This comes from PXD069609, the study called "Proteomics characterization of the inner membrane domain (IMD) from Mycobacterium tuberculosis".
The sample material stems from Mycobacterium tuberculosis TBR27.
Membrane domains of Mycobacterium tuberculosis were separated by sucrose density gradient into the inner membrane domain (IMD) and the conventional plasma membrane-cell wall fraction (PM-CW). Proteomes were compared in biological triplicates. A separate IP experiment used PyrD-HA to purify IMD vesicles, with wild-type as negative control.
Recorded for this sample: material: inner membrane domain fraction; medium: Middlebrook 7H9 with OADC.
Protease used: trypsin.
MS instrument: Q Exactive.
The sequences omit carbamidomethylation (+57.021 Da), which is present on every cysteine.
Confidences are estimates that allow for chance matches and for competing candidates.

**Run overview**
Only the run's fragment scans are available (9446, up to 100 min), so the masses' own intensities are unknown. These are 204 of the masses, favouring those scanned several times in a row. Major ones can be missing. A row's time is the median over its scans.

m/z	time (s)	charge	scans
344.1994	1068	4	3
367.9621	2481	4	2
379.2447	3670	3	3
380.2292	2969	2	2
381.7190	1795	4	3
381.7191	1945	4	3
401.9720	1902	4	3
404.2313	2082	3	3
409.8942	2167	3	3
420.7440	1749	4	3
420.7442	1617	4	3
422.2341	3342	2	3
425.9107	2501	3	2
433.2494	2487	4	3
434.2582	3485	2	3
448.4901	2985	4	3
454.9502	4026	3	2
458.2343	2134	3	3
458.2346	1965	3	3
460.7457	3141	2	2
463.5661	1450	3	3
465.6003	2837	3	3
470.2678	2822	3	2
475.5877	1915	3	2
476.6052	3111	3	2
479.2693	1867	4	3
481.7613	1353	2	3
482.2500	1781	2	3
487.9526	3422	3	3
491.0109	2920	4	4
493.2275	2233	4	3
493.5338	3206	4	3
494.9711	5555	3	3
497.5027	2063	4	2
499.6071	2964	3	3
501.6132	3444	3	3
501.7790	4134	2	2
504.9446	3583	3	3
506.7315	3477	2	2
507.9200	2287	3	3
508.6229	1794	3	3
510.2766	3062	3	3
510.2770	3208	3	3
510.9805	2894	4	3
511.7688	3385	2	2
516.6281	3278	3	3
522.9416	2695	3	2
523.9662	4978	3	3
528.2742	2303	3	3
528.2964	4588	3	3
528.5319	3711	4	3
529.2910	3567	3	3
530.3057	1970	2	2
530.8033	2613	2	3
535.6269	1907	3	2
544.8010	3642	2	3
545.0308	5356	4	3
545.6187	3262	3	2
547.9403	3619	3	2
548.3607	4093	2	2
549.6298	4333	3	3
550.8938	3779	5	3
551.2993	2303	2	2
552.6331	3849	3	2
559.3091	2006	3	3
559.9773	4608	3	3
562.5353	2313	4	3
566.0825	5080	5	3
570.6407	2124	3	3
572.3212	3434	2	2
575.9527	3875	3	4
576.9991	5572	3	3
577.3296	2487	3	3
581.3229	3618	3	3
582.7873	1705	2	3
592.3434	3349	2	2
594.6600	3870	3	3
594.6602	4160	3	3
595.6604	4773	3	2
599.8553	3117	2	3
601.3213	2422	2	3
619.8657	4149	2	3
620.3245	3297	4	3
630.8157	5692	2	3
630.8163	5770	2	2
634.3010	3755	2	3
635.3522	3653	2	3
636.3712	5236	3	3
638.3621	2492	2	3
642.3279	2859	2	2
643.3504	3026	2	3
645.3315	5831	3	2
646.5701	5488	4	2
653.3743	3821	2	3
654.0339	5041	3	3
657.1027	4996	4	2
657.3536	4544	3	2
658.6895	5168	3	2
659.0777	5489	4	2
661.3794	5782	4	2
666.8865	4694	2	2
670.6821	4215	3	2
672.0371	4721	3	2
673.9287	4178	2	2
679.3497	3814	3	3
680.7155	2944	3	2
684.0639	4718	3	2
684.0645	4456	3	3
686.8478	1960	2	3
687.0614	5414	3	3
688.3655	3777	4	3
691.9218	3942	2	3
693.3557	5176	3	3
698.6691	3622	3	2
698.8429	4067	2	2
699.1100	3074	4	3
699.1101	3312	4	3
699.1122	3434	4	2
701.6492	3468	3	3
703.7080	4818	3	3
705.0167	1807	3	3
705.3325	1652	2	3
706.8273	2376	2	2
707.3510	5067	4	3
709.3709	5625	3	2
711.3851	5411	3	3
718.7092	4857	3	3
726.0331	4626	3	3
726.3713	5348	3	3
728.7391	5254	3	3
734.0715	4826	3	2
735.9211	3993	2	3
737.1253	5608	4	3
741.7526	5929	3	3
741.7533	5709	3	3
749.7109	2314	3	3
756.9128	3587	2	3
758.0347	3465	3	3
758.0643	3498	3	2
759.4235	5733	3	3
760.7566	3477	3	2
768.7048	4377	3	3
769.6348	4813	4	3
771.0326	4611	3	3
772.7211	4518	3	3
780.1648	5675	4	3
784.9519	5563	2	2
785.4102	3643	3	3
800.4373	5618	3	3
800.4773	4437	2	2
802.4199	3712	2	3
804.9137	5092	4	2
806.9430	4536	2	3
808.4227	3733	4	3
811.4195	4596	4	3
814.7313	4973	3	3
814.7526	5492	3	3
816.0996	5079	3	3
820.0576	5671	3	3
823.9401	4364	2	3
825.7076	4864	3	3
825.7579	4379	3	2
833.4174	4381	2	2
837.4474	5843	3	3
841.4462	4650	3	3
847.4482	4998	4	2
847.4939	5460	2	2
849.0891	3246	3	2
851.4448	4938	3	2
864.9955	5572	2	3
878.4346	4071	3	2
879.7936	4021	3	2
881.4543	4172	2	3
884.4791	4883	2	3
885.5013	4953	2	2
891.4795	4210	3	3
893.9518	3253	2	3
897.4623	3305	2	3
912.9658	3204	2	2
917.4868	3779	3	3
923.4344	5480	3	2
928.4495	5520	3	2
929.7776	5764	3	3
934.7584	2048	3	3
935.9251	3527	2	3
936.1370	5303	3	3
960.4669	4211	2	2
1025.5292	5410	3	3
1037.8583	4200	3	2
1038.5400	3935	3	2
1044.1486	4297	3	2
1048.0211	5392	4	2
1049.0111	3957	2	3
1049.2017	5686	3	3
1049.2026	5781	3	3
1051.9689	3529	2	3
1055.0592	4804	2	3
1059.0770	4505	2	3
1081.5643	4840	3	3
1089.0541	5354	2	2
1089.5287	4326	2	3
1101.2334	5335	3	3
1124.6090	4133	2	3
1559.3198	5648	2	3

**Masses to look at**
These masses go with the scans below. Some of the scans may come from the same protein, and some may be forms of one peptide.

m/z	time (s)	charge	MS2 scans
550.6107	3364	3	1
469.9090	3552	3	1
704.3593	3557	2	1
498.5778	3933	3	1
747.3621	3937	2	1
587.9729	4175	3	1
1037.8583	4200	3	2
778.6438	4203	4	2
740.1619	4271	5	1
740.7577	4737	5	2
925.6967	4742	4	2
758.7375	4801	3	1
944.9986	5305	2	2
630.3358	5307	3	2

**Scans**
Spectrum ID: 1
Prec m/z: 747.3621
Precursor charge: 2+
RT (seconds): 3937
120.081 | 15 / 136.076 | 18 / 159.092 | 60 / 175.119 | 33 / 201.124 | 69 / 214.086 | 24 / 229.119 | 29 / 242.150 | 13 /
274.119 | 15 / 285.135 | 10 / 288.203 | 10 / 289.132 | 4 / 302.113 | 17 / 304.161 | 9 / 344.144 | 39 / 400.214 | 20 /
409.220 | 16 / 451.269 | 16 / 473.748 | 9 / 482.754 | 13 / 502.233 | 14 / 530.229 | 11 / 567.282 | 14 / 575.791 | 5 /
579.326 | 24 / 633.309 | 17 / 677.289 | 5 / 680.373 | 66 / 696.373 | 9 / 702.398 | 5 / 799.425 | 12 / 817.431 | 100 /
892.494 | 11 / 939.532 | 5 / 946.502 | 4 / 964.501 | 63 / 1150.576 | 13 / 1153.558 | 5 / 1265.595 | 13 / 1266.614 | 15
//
Top candidate: DIDWFHTQYLR
Confidence: confident, 99%
Annotation: immonium F = 120.081, immonium Y = 136.076, immonium W = 159.092, y1 = 175.119, a2 = 201.124, b2 = 229.119, int. DW-CO = 274.119, int. FH = 285.135, y2 = 288.203, int. DW = 302.113, b3 = 344.144, y6-H2O++ = 400.214, y6++ = 409.220, y3 = 451.269, y7-H2O++ = 473.748, y7++ = 482.754, a4 = 502.233, b4 = 530.229, y8-NH3++ = 567.282, y8++ = 575.791, y4 = 579.326, y9++ = 633.309, b5 = 677.289, y5 = 680.373, y6-H2O = 799.425, y6 = 817.431, y7 = 964.501, y8 = 1150.576, y9 = 1265.595, y9 isotope = 1266.614

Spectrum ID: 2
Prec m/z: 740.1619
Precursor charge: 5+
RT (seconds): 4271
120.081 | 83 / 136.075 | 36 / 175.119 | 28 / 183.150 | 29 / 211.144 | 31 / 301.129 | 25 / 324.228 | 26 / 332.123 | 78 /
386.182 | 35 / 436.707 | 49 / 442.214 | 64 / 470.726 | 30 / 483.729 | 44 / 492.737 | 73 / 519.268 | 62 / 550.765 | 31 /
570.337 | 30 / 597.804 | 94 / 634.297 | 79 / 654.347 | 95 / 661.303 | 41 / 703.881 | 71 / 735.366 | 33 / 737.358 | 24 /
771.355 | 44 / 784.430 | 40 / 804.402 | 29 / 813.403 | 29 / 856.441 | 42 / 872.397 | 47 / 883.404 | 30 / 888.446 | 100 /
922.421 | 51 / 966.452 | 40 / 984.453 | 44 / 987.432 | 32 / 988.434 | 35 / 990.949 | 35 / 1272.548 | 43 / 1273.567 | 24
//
Top candidate: HYRPSGGGATPLLVFYHGGGWTLGDLDTHDALCR
Confidence: fairly confident, 90%
Annotation: immonium F = 120.081, immonium Y = 136.075, y1 = 175.119, int. PL-CO = 183.150, int. PL = 211.144, b2 = 301.129, int. PLL = 324.228, y6++ = 386.182, y7++ = 436.707, b9++ = 442.214, b10-H2O++ = 483.729, b10++ = 492.737, y4 = 519.268, y9++ = 550.765, b12++ = 597.804, y5 = 634.297, b13++ = 654.347, b14++ = 703.881, b7-H2O = 737.358, y6 = 771.355, y7 = 872.397, b9 = 883.404, y17++ = 922.421, b10-H2O = 966.452, b10 = 984.453, y8 = 987.432, y8 isotope = 988.434, y18++ = 990.949, y11 = 1272.548, y11 isotope = 1273.567

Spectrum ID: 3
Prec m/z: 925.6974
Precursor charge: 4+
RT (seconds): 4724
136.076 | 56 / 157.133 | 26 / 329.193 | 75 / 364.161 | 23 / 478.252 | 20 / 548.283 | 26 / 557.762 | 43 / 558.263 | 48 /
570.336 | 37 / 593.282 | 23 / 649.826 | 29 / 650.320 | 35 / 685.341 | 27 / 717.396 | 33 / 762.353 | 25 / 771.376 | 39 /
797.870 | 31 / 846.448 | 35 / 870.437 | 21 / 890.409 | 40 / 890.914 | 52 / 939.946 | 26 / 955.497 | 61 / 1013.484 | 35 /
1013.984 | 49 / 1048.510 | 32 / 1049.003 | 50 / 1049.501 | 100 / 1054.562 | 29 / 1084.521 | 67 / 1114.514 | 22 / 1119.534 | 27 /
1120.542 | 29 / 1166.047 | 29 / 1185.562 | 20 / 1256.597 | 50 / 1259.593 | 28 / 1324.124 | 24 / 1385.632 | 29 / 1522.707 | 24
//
Top candidate: LAPEHPAPAAVEDAYAAFVWAHEHASDEFGALPGR
Confidence: confident, 99%
Annotation: immonium Y = 136.076, a2 = 157.133, y3 = 329.193, int. PEH = 364.161, b10++ = 478.252, b5 = 548.283, y6 = 570.336, b13++ = 649.826, b13++ isotope = 650.320, b14++ = 685.341, y7 = 717.396, y8 = 846.448, y16++ = 890.409, y16++ isotope = 890.914, y17++ = 939.946, b10 = 955.497, y18++ = 1013.484, y18++ isotope = 1013.984, y10 = 1048.510, y19++ = 1049.003, y19++ isotope = 1049.501, b11 = 1054.562, y20++ = 1084.521, y11 = 1119.534, y11 isotope = 1120.542, y21++ = 1166.047, y12 = 1256.597, y13 = 1385.632, y14 = 1522.707

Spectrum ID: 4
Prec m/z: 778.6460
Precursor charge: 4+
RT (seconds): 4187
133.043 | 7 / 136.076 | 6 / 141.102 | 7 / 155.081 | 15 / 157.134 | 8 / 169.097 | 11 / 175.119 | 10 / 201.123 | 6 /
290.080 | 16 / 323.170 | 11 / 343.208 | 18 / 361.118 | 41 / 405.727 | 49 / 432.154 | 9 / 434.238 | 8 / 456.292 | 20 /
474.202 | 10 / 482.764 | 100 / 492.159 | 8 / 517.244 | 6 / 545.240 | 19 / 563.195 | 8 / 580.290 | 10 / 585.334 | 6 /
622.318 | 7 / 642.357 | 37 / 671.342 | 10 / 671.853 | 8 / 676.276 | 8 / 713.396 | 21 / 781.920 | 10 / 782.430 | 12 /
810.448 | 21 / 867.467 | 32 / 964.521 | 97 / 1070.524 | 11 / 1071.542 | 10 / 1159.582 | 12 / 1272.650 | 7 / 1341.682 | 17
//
Top candidate: AICEAMPGPQIHVDVTDLSIPGPAGEIPAR
Confidence: fairly confident, 90%
Annotation: immonium C(cam) = 133.043, int. PA-CO = 141.102, int. PG = 155.081, a2 = 157.134, int. PA = 169.097, y1 = 175.119, int. VT = 201.123, int. CE = 290.080, int. PGPA = 323.170, y3 = 343.208, int. CEA = 361.118, y8++ = 405.727, y9++ = 434.238, y4 = 456.292, b4 = 474.202, y10++ = 482.764, int. CEAM = 492.159, a5 = 517.244, b5 = 545.240, y5 = 585.334, y6 = 642.357, b6 = 676.276, y7 = 713.396, y8 = 810.448, y9 = 867.467, y10 = 964.521

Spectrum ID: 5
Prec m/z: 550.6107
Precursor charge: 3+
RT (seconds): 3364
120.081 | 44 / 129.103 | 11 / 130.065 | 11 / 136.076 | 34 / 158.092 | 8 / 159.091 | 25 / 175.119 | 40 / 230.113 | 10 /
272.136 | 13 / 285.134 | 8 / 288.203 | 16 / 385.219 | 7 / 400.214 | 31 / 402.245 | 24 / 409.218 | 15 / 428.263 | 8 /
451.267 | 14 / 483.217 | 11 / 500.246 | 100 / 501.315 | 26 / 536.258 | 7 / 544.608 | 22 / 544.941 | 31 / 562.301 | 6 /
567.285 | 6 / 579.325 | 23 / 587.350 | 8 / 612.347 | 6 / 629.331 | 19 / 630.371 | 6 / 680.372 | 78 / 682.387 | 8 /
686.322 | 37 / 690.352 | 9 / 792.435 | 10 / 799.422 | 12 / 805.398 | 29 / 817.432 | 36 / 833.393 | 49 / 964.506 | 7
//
Against scan 1, this peptide measures about 156.10 Da heavier. Recurring here: scan 1's y1, y2, y3, y4, y5, y6, y6++ and y7. Moved by the same mass: scan 1's b2 to 385.219 (b3 here), b3 to 500.246 (b4 here), b4 to 686.322 (b5 here), b5 to 833.393 (b6 here).
Top candidate: RDIDWFHTQYLR
Confidence: confident, 99%
Annotation: immonium F = 120.081, immonium Y = 136.076, y1-NH3 = 158.092, immonium W = 159.091, y1 = 175.119, int. TQ = 230.113, b2 = 272.136, int. FH = 285.134, y2 = 288.203, b3 = 385.219, y6-H2O++ = 400.214, y6++ = 409.218, y3 = 451.267, b4-NH3 = 483.217, b4 = 500.246, b8++ = 536.258, precursor-H2O+++ = 544.608, precursor-H2O+++ isotope = 544.941, y4-NH3 = 562.301, y8-NH3++ = 567.285, y4 = 579.325, y5 = 680.372, b5 = 686.322, y6-H2O = 799.422, a6 = 805.398, y6 = 817.432, b6 = 833.393, y7 = 964.506

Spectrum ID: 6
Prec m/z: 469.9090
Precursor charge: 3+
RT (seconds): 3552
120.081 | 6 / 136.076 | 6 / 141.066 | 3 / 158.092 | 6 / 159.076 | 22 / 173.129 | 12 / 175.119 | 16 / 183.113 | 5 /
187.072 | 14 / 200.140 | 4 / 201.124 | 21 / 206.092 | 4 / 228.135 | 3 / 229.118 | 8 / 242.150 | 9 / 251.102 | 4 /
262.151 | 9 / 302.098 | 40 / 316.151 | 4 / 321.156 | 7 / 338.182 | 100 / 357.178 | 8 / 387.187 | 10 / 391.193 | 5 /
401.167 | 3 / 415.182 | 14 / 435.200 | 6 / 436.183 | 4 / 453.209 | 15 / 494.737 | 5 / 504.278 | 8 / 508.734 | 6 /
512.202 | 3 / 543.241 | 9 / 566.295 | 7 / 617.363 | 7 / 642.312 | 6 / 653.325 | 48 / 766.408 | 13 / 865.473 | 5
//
Top candidate: DADIQVLSIDYR
Confidence: confident, 99%
Annotation: immonium Y = 136.076, y1-NH3 = 158.092, a2 = 159.076, int. LS-CO = 173.129, y1 = 175.119, int. LS-H2O = 183.113, b2 = 187.072, int. QV-CO = 200.140, int. LS = 201.124, int. QV = 228.135, int. DI = 229.118, int. IQ = 242.150, b3 = 302.098, int. SID = 316.151, y2-NH3 = 321.156, y2 = 338.182, int. DIQ = 357.178, a4 = 387.187, b4 = 415.182, y3-H2O = 435.200, y3-NH3 = 436.183, y3 = 453.209, b5 = 543.241, y4 = 566.295, b6 = 642.312, y5 = 653.325, y6 = 766.408, y7 = 865.473

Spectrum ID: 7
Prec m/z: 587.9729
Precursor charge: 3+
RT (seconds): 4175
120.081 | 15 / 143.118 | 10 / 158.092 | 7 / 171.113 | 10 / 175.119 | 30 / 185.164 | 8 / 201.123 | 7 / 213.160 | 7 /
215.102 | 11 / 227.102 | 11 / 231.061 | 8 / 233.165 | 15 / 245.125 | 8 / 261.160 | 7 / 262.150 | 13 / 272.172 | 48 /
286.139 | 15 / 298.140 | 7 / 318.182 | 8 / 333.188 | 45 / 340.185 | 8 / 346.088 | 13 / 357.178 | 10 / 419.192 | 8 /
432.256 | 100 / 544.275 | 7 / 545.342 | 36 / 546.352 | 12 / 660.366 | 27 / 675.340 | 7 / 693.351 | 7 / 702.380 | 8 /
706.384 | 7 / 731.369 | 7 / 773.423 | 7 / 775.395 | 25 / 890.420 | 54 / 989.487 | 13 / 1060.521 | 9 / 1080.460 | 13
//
Top candidate: IFGVDGLAVDDDIVASR
Confidence: confident, 99%
Annotation: immonium F = 120.081, int. GL-CO = 143.118, y1-NH3 = 158.092, int. GL = 171.113, y1 = 175.119, int. IV-CO = 185.164, int. IV = 213.160, int. VD = 215.102, int. DD = 231.061, a2 = 233.165, y2-NH3 = 245.125, b2 = 261.160, y2 = 262.150, int. DGL = 286.139, b3 = 318.182, y3 = 333.188, int. DDD = 346.088, int. DGLA = 357.178, int. FGVD = 419.192, y4 = 432.256, y5 = 545.342, y5 isotope = 546.352, y6 = 660.366, b7 = 702.380, b8 = 773.423, y7 = 775.395, y8 = 890.420, y9 = 989.487, y10 = 1060.521

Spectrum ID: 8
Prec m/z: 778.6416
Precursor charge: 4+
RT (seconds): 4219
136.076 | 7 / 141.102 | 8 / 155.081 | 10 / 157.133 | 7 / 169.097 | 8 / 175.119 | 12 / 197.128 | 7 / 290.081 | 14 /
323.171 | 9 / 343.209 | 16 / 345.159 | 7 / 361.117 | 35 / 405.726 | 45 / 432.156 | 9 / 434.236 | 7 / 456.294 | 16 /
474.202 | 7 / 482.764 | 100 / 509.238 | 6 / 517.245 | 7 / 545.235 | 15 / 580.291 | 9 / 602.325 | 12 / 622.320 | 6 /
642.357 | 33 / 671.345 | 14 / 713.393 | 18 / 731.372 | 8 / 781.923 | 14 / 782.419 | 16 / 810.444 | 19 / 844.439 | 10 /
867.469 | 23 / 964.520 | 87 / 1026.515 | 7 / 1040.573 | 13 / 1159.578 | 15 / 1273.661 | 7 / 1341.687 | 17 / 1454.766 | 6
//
Same precursor as scan 4. Shared peaks include that scan's y6, y7, y8, y8++, y9, y9++, y10 and y10++.
Top candidate: AICEAMPGPQIHVDVTDLSIPGPAGEIPAR
Confidence: fairly confident, 90%
Annotation: int. PA-CO = 141.102, int. PG = 155.081, a2 = 157.133, int. PA = 169.097, y1 = 175.119, int. CE = 290.081, int. PGPA = 323.171, y3 = 343.209, b3 = 345.159, int. CEA = 361.117, y8++ = 405.726, y9++ = 434.236, y4 = 456.294, b4 = 474.202, y10++ = 482.764, int. PGPAGE = 509.238, a5 = 517.245, b5 = 545.235, y6 = 642.357, y7 = 713.393, y8 = 810.444, y9 = 867.469, y10 = 964.520

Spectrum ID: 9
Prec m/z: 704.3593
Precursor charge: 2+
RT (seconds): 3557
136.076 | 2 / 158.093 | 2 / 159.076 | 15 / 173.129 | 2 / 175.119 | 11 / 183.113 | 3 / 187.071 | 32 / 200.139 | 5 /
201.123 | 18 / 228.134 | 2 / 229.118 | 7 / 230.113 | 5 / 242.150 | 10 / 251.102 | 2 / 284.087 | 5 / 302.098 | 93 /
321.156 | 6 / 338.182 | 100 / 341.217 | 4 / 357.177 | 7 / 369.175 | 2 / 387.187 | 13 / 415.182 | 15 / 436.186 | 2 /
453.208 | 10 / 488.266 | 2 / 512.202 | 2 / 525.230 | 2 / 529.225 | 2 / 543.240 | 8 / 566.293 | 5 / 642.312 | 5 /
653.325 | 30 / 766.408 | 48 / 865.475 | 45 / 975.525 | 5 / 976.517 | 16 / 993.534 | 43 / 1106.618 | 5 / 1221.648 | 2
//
The same neutral mass as scan 6, at another charge and at about the same time. The peaks in common include that scan's b6, y1, y2, y3, y4, y5, y6 and y7.
Top candidate: DADIQVLSIDYR
Confidence: confident, 99%
Annotation: immonium Y = 136.076, y1-NH3 = 158.093, a2 = 159.076, int. LS-CO = 173.129, y1 = 175.119, int. LS-H2O = 183.113, b2 = 187.071, int. QV-CO = 200.139, int. LS = 201.123, int. QV = 228.134, int. DI = 229.118, int. IQ = 242.150, b3-H2O = 284.087, b3 = 302.098, y2-NH3 = 321.156, y2 = 338.182, int. IQV = 341.217, int. DIQ = 357.177, a4 = 387.187, b4 = 415.182, y3-NH3 = 436.186, y3 = 453.208, y8-H2O++ = 488.266, b5-H2O = 525.230, b5 = 543.240, y4 = 566.293, b6 = 642.312, y5 = 653.325, y6 = 766.408, y7 = 865.475, y8-H2O = 975.525, y8-NH3 = 976.517, y8 = 993.534, y9 = 1106.618, y10 = 1221.648

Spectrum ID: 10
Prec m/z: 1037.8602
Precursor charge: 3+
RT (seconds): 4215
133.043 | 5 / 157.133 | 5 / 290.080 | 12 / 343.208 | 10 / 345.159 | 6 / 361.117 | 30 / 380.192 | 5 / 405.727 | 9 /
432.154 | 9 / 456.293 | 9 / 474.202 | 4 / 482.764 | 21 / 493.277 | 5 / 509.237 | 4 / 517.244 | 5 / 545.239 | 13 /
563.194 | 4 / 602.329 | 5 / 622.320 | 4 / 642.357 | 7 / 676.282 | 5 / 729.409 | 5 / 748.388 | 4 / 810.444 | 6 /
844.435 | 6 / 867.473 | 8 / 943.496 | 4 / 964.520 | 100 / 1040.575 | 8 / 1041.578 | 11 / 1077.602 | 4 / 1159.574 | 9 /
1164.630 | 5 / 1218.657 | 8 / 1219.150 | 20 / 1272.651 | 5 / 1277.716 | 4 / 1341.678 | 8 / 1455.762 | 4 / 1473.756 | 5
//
Same neutral mass as scan 4, at another charge and at about the same time. The peaks in common include that scan's y3, y4, y6, y8, y8++, y9, y10 and y10++.
Top candidate: AICEAMPGPQIHVDVTDLSIPGPAGEIPAR
Confidence: fairly confident, 90%
Annotation: immonium C(cam) = 133.043, a2 = 157.133, int. CE = 290.080, y3 = 343.208, b3 = 345.159, int. CEA = 361.117, int. PGPQ = 380.192, y8++ = 405.727, y4 = 456.293, b4 = 474.202, y10++ = 482.764, int. PGPQI = 493.277, int. PGPAGE = 509.237, a5 = 517.244, b5 = 545.239, y6 = 642.357, b6 = 676.282, y8 = 810.444, y9 = 867.473, y10 = 964.520, y11 = 1077.602, y12 = 1164.630, y24++ = 1218.657, y24++ isotope = 1219.150, y13 = 1277.716

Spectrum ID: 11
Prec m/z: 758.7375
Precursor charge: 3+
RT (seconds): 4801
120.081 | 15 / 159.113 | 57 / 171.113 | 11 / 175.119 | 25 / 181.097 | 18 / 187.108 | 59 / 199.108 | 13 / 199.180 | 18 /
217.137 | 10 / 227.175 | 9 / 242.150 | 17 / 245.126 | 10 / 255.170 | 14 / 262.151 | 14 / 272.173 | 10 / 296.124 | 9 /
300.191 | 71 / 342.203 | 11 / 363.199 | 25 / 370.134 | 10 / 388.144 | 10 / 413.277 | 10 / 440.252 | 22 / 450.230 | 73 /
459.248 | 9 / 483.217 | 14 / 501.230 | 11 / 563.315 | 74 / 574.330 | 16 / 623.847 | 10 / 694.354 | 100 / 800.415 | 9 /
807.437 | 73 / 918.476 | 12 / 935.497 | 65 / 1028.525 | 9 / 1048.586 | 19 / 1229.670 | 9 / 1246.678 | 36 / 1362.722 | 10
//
Top candidate: SVIIDGNTLDPTLQLMLSTSR
Confidence: confident, 99%
Annotation: a2 = 159.113, int. PT-CO = 171.113, y1 = 175.119, int. PT-H2O = 181.097, b2 = 187.108, int. PT = 199.108, int. II-CO = 199.180, int. II = 227.175, int. LQ = 242.150, y2-NH3 = 245.126, y2 = 262.151, b3 = 300.191, int. IID = 342.203, y3 = 363.199, int. DGNT = 388.144, b4 = 413.277, int. PTLQ = 440.252, y4 = 450.230, y8-H2O++ = 459.248, y5 = 563.315, y11++ = 623.847, y6 = 694.354, b8 = 800.415, y7 = 807.437, y8-NH3 = 918.476, y8 = 935.497, b10 = 1028.525, y9 = 1048.586, y11 = 1246.678

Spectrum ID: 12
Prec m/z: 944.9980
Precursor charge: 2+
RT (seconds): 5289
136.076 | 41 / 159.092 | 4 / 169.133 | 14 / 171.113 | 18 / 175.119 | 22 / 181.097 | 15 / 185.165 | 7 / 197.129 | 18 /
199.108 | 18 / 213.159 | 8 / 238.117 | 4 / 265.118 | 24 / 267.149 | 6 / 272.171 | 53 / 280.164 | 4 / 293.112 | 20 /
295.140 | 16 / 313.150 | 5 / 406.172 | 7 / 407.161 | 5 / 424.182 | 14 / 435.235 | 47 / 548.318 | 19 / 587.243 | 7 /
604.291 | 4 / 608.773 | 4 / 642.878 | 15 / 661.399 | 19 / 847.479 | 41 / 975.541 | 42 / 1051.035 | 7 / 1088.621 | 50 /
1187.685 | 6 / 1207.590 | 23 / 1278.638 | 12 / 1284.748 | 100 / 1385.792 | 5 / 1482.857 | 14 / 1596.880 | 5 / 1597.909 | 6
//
Top candidate: YEGGPTPVLQWLLYPR
Confidence: confident, 99%
Annotation: immonium Y = 136.076, immonium W = 159.092, int. PV-CO = 169.133, int. PT-CO = 171.113, y1 = 175.119, int. PT-H2O = 181.097, int. VL-CO = 185.165, int. PV = 197.129, int. PT = 199.108, int. VL = 213.159, a2 = 265.118, y2 = 272.171, b2 = 293.112, int. GGPT = 313.150, b4 = 407.161, y3 = 435.235, y4 = 548.318, b6-H2O = 587.243, y10++ = 642.878, y5 = 661.399, y6 = 847.479, y7 = 975.541, y8 = 1088.621, y9 = 1187.685, y10 = 1284.748, y11 = 1385.792, y12 = 1482.857, y14 = 1596.880, y14 isotope = 1597.909

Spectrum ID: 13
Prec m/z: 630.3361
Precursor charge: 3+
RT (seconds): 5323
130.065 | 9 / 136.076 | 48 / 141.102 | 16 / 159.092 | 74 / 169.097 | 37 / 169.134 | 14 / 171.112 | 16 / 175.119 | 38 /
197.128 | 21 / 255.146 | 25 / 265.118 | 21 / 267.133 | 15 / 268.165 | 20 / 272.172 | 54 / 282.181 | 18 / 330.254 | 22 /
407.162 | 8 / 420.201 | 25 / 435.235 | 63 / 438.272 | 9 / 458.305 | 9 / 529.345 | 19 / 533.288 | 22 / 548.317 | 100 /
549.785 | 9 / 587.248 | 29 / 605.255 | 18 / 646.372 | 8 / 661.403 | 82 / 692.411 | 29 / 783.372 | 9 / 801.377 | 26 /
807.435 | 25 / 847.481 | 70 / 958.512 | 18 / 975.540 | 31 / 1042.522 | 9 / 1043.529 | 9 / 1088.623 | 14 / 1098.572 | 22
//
Same neutral mass as scan 12, at another charge. Recurring here: scan 12's y1, y2, y3, y4, y5, y6, y7 and y8.
Top candidate: YEGGPTPVLQWLLYPR
Confidence: confident, 99%
Annotation: immonium Y = 136.076, immonium W = 159.092, int. PV-CO = 169.134, y1 = 175.119, int. PV = 197.128, y2-NH3 = 255.146, a2 = 265.118, y2 = 272.172, y3 = 435.235, int. PVLQ = 438.272, y4 = 548.317, b6-H2O = 587.248, b6 = 605.255, y5 = 661.403, b8-H2O = 783.372, b8 = 801.377, y6 = 847.481, y7-NH3 = 958.512, y7 = 975.540, b10 = 1042.522, b10 isotope = 1043.529, y8 = 1088.623

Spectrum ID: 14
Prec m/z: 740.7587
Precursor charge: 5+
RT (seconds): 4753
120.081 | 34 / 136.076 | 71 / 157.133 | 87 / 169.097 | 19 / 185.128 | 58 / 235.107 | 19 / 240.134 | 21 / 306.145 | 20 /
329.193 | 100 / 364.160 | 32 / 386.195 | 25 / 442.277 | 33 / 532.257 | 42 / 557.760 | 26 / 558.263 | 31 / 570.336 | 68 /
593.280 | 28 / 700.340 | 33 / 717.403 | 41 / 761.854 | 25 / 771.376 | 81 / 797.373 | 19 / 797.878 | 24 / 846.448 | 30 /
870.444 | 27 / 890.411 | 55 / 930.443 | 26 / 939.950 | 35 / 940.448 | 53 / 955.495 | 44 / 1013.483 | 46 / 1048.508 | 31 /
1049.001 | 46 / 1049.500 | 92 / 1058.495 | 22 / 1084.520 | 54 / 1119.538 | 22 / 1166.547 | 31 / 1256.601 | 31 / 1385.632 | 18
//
Same neutral mass as scan 3, in a different charge state and at about the same time. The peaks in common include scan 3's y11, y12, y13, y16++, y17++, y18++, y19++ and y20++.
Top candidate: LAPEHPAPAAVEDAYAAFVWAHEHASDEFGALPGR
Confidence: confident, 99%
Annotation: immonium F = 120.081, immonium Y = 136.076, a2 = 157.133, int. AP = 169.097, b2 = 185.128, int. AY = 235.107, int. APA = 240.134, int. AYA = 306.145, y3 = 329.193, int. PEH = 364.160, y4 = 442.277, int. PEHPA = 532.257, y6 = 570.336, y7 = 717.403, y14++ = 761.854, y15++ = 797.373, y15++ isotope = 797.878, y8 = 846.448, y16++ = 890.411, y17++ = 939.950, y17++ isotope = 940.448, b10 = 955.495, y18++ = 1013.483, y10 = 1048.508, y19++ = 1049.001, y19++ isotope = 1049.500, y20++ = 1084.520, y11 = 1119.538, y12 = 1256.601, y13 = 1385.632

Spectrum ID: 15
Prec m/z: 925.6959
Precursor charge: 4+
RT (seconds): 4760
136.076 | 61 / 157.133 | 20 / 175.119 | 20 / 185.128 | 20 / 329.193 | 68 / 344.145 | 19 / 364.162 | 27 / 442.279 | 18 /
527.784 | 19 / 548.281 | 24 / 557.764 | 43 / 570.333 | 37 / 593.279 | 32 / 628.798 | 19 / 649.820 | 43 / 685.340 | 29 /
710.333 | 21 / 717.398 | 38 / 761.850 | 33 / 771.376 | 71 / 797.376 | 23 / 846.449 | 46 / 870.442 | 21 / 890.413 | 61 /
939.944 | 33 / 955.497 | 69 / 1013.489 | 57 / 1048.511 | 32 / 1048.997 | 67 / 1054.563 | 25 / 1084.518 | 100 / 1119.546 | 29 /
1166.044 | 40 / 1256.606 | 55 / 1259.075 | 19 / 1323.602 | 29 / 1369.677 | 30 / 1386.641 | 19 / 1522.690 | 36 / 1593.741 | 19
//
The same neutral mass as scan 14, in a different charge state and at about the same time. Shared peaks include that scan's y12, y14++, y15++, y16++, y17++, y18++, y19++ and y20++.
Top candidate: LAPEHPAPAAVEDAYAAFVWAHEHASDEFGALPGR
Confidence: confident, 99%
Annotation: immonium Y = 136.076, a2 = 157.133, y1 = 175.119, b2 = 185.128, y3 = 329.193, int. VED = 344.145, int. PEH = 364.162, y4 = 442.279, b11++ = 527.784, b5 = 548.281, y6 = 570.333, y12++ = 628.798, b13++ = 649.820, b14++ = 685.340, y7 = 717.398, y14++ = 761.850, y15++ = 797.376, y8 = 846.449, y16++ = 890.413, y17++ = 939.944, b10 = 955.497, y18++ = 1013.489, y10 = 1048.511, y19++ = 1048.997, b11 = 1054.563, y20++ = 1084.518, y11 = 1119.546, y21++ = 1166.044, y12 = 1256.606, y23++ = 1259.075, y24++ = 1323.602, b14 = 1369.677, y14 = 1522.690, y15 = 1593.741

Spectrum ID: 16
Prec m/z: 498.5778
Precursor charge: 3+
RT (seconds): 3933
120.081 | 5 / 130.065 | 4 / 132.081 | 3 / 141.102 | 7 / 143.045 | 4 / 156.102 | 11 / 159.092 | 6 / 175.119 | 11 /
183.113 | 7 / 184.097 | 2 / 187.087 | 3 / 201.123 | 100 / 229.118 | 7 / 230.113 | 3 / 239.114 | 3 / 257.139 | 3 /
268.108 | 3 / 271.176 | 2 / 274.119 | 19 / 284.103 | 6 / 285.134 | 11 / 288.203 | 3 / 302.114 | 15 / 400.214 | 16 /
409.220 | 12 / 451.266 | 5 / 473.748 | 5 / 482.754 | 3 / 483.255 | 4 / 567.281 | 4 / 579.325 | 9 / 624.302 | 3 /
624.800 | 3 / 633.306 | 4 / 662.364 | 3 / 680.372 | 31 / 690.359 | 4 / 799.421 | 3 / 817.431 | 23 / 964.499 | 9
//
The same neutral mass as scan 1, at another charge and at about the same time. Shared peaks include scan 1's y3, y4, y5, y6, y6++, y7, y7++ and y9++.
Top candidate: DIDWFHTQYLR
Confidence: confident, 99%
Annotation: immonium F = 120.081, immonium W = 159.092, y1 = 175.119, a2 = 201.123, b2 = 229.118, int. TQ = 230.113, int. HT = 239.114, int. FH-CO = 257.139, y2-NH3 = 271.176, int. DW-CO = 274.119, int. FH = 285.134, y2 = 288.203, int. DW = 302.114, y6-H2O++ = 400.214, y6++ = 409.220, y3 = 451.266, y7-H2O++ = 473.748, y7++ = 482.754, y8-NH3++ = 567.281, y4 = 579.325, y9-H2O++ = 624.302, y9-NH3++ = 624.800, y9++ = 633.306, y5-H2O = 662.364, y5 = 680.372, y6-H2O = 799.421, y6 = 817.431, y7 = 964.499

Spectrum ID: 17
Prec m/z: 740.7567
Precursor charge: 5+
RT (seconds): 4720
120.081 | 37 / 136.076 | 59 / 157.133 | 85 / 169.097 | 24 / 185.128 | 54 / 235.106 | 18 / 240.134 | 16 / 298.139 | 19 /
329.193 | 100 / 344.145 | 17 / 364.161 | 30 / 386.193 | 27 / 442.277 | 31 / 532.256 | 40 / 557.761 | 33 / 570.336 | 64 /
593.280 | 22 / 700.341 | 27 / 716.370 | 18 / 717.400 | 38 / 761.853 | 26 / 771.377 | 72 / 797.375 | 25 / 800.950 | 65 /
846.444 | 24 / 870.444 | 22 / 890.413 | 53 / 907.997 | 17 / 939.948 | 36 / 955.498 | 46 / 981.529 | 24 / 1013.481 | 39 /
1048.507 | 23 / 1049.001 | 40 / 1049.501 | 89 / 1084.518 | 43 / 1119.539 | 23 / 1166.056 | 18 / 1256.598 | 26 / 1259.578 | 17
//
The same neutral mass as scan 15, at another charge. Recurring here: that scan's y14++, y15++, y16++, y17++, y18++, y19++, y20++ and y21++.
Top candidate: LAPEHPAPAAVEDAYAAFVWAHEHASDEFGALPGR
Confidence: confident, 99%
Annotation: immonium F = 120.081, immonium Y = 136.076, a2 = 157.133, int. AP = 169.097, b2 = 185.128, int. AY = 235.106, int. APA = 240.134, int. APE = 298.139, y3 = 329.193, int. VED = 344.145, int. PEH = 364.161, y4 = 442.277, int. PEHPA = 532.256, y6 = 570.336, b7 = 716.370, y7 = 717.400, y14++ = 761.853, y15++ = 797.375, y8 = 846.444, y16++ = 890.413, y17++ = 939.948, b10 = 955.498, y18++ = 1013.481, y10 = 1048.507, y19++ = 1049.001, y19++ isotope = 1049.501, y20++ = 1084.518, y11 = 1119.539, y21++ = 1166.056, y12 = 1256.598

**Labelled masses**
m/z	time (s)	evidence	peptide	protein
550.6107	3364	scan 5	RDIDWFHTQYLR	lipN
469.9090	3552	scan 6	DADIQVLSIDYR	lipN
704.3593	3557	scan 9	DADIQVLSIDYR	lipN
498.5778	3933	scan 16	DIDWFHTQYLR	lipN
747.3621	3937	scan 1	DIDWFHTQYLR	lipN
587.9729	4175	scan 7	IFGVDGLAVDDDIVASR	lipN
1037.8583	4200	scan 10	AICEAMPGPQIHVDVTDLSIPGPAGEIPAR	lipN
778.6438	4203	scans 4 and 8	AICEAMPGPQIHVDVTDLSIPGPAGEIPAR	lipN
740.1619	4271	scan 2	HYRPSGGGATPLLVFYHGGGWTLGDLDTHDALCR	lipN
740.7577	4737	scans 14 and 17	LAPEHPAPAAVEDAYAAFVWAHEHASDEFGALPGR	lipN
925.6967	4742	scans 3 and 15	LAPEHPAPAAVEDAYAAFVWAHEHASDEFGALPGR	lipN
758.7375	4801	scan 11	SVIIDGNTLDPTLQLMLSTSR	lipN
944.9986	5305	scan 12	YEGGPTPVLQWLLYPR	lipN
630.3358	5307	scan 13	YEGGPTPVLQWLLYPR	lipN

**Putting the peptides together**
- Scans 1, 2, 3, 4, 5, 6, 7, 8, 9, 10, 11, 12, 13, 14, 15, 16 and 17: 9 peptides of Carboxylic ester hydrolase LipN (lipN, P95125). These scans cover residues 53-90, 95-158, 163-209, 235-250 and 272-283 of its 376 residues.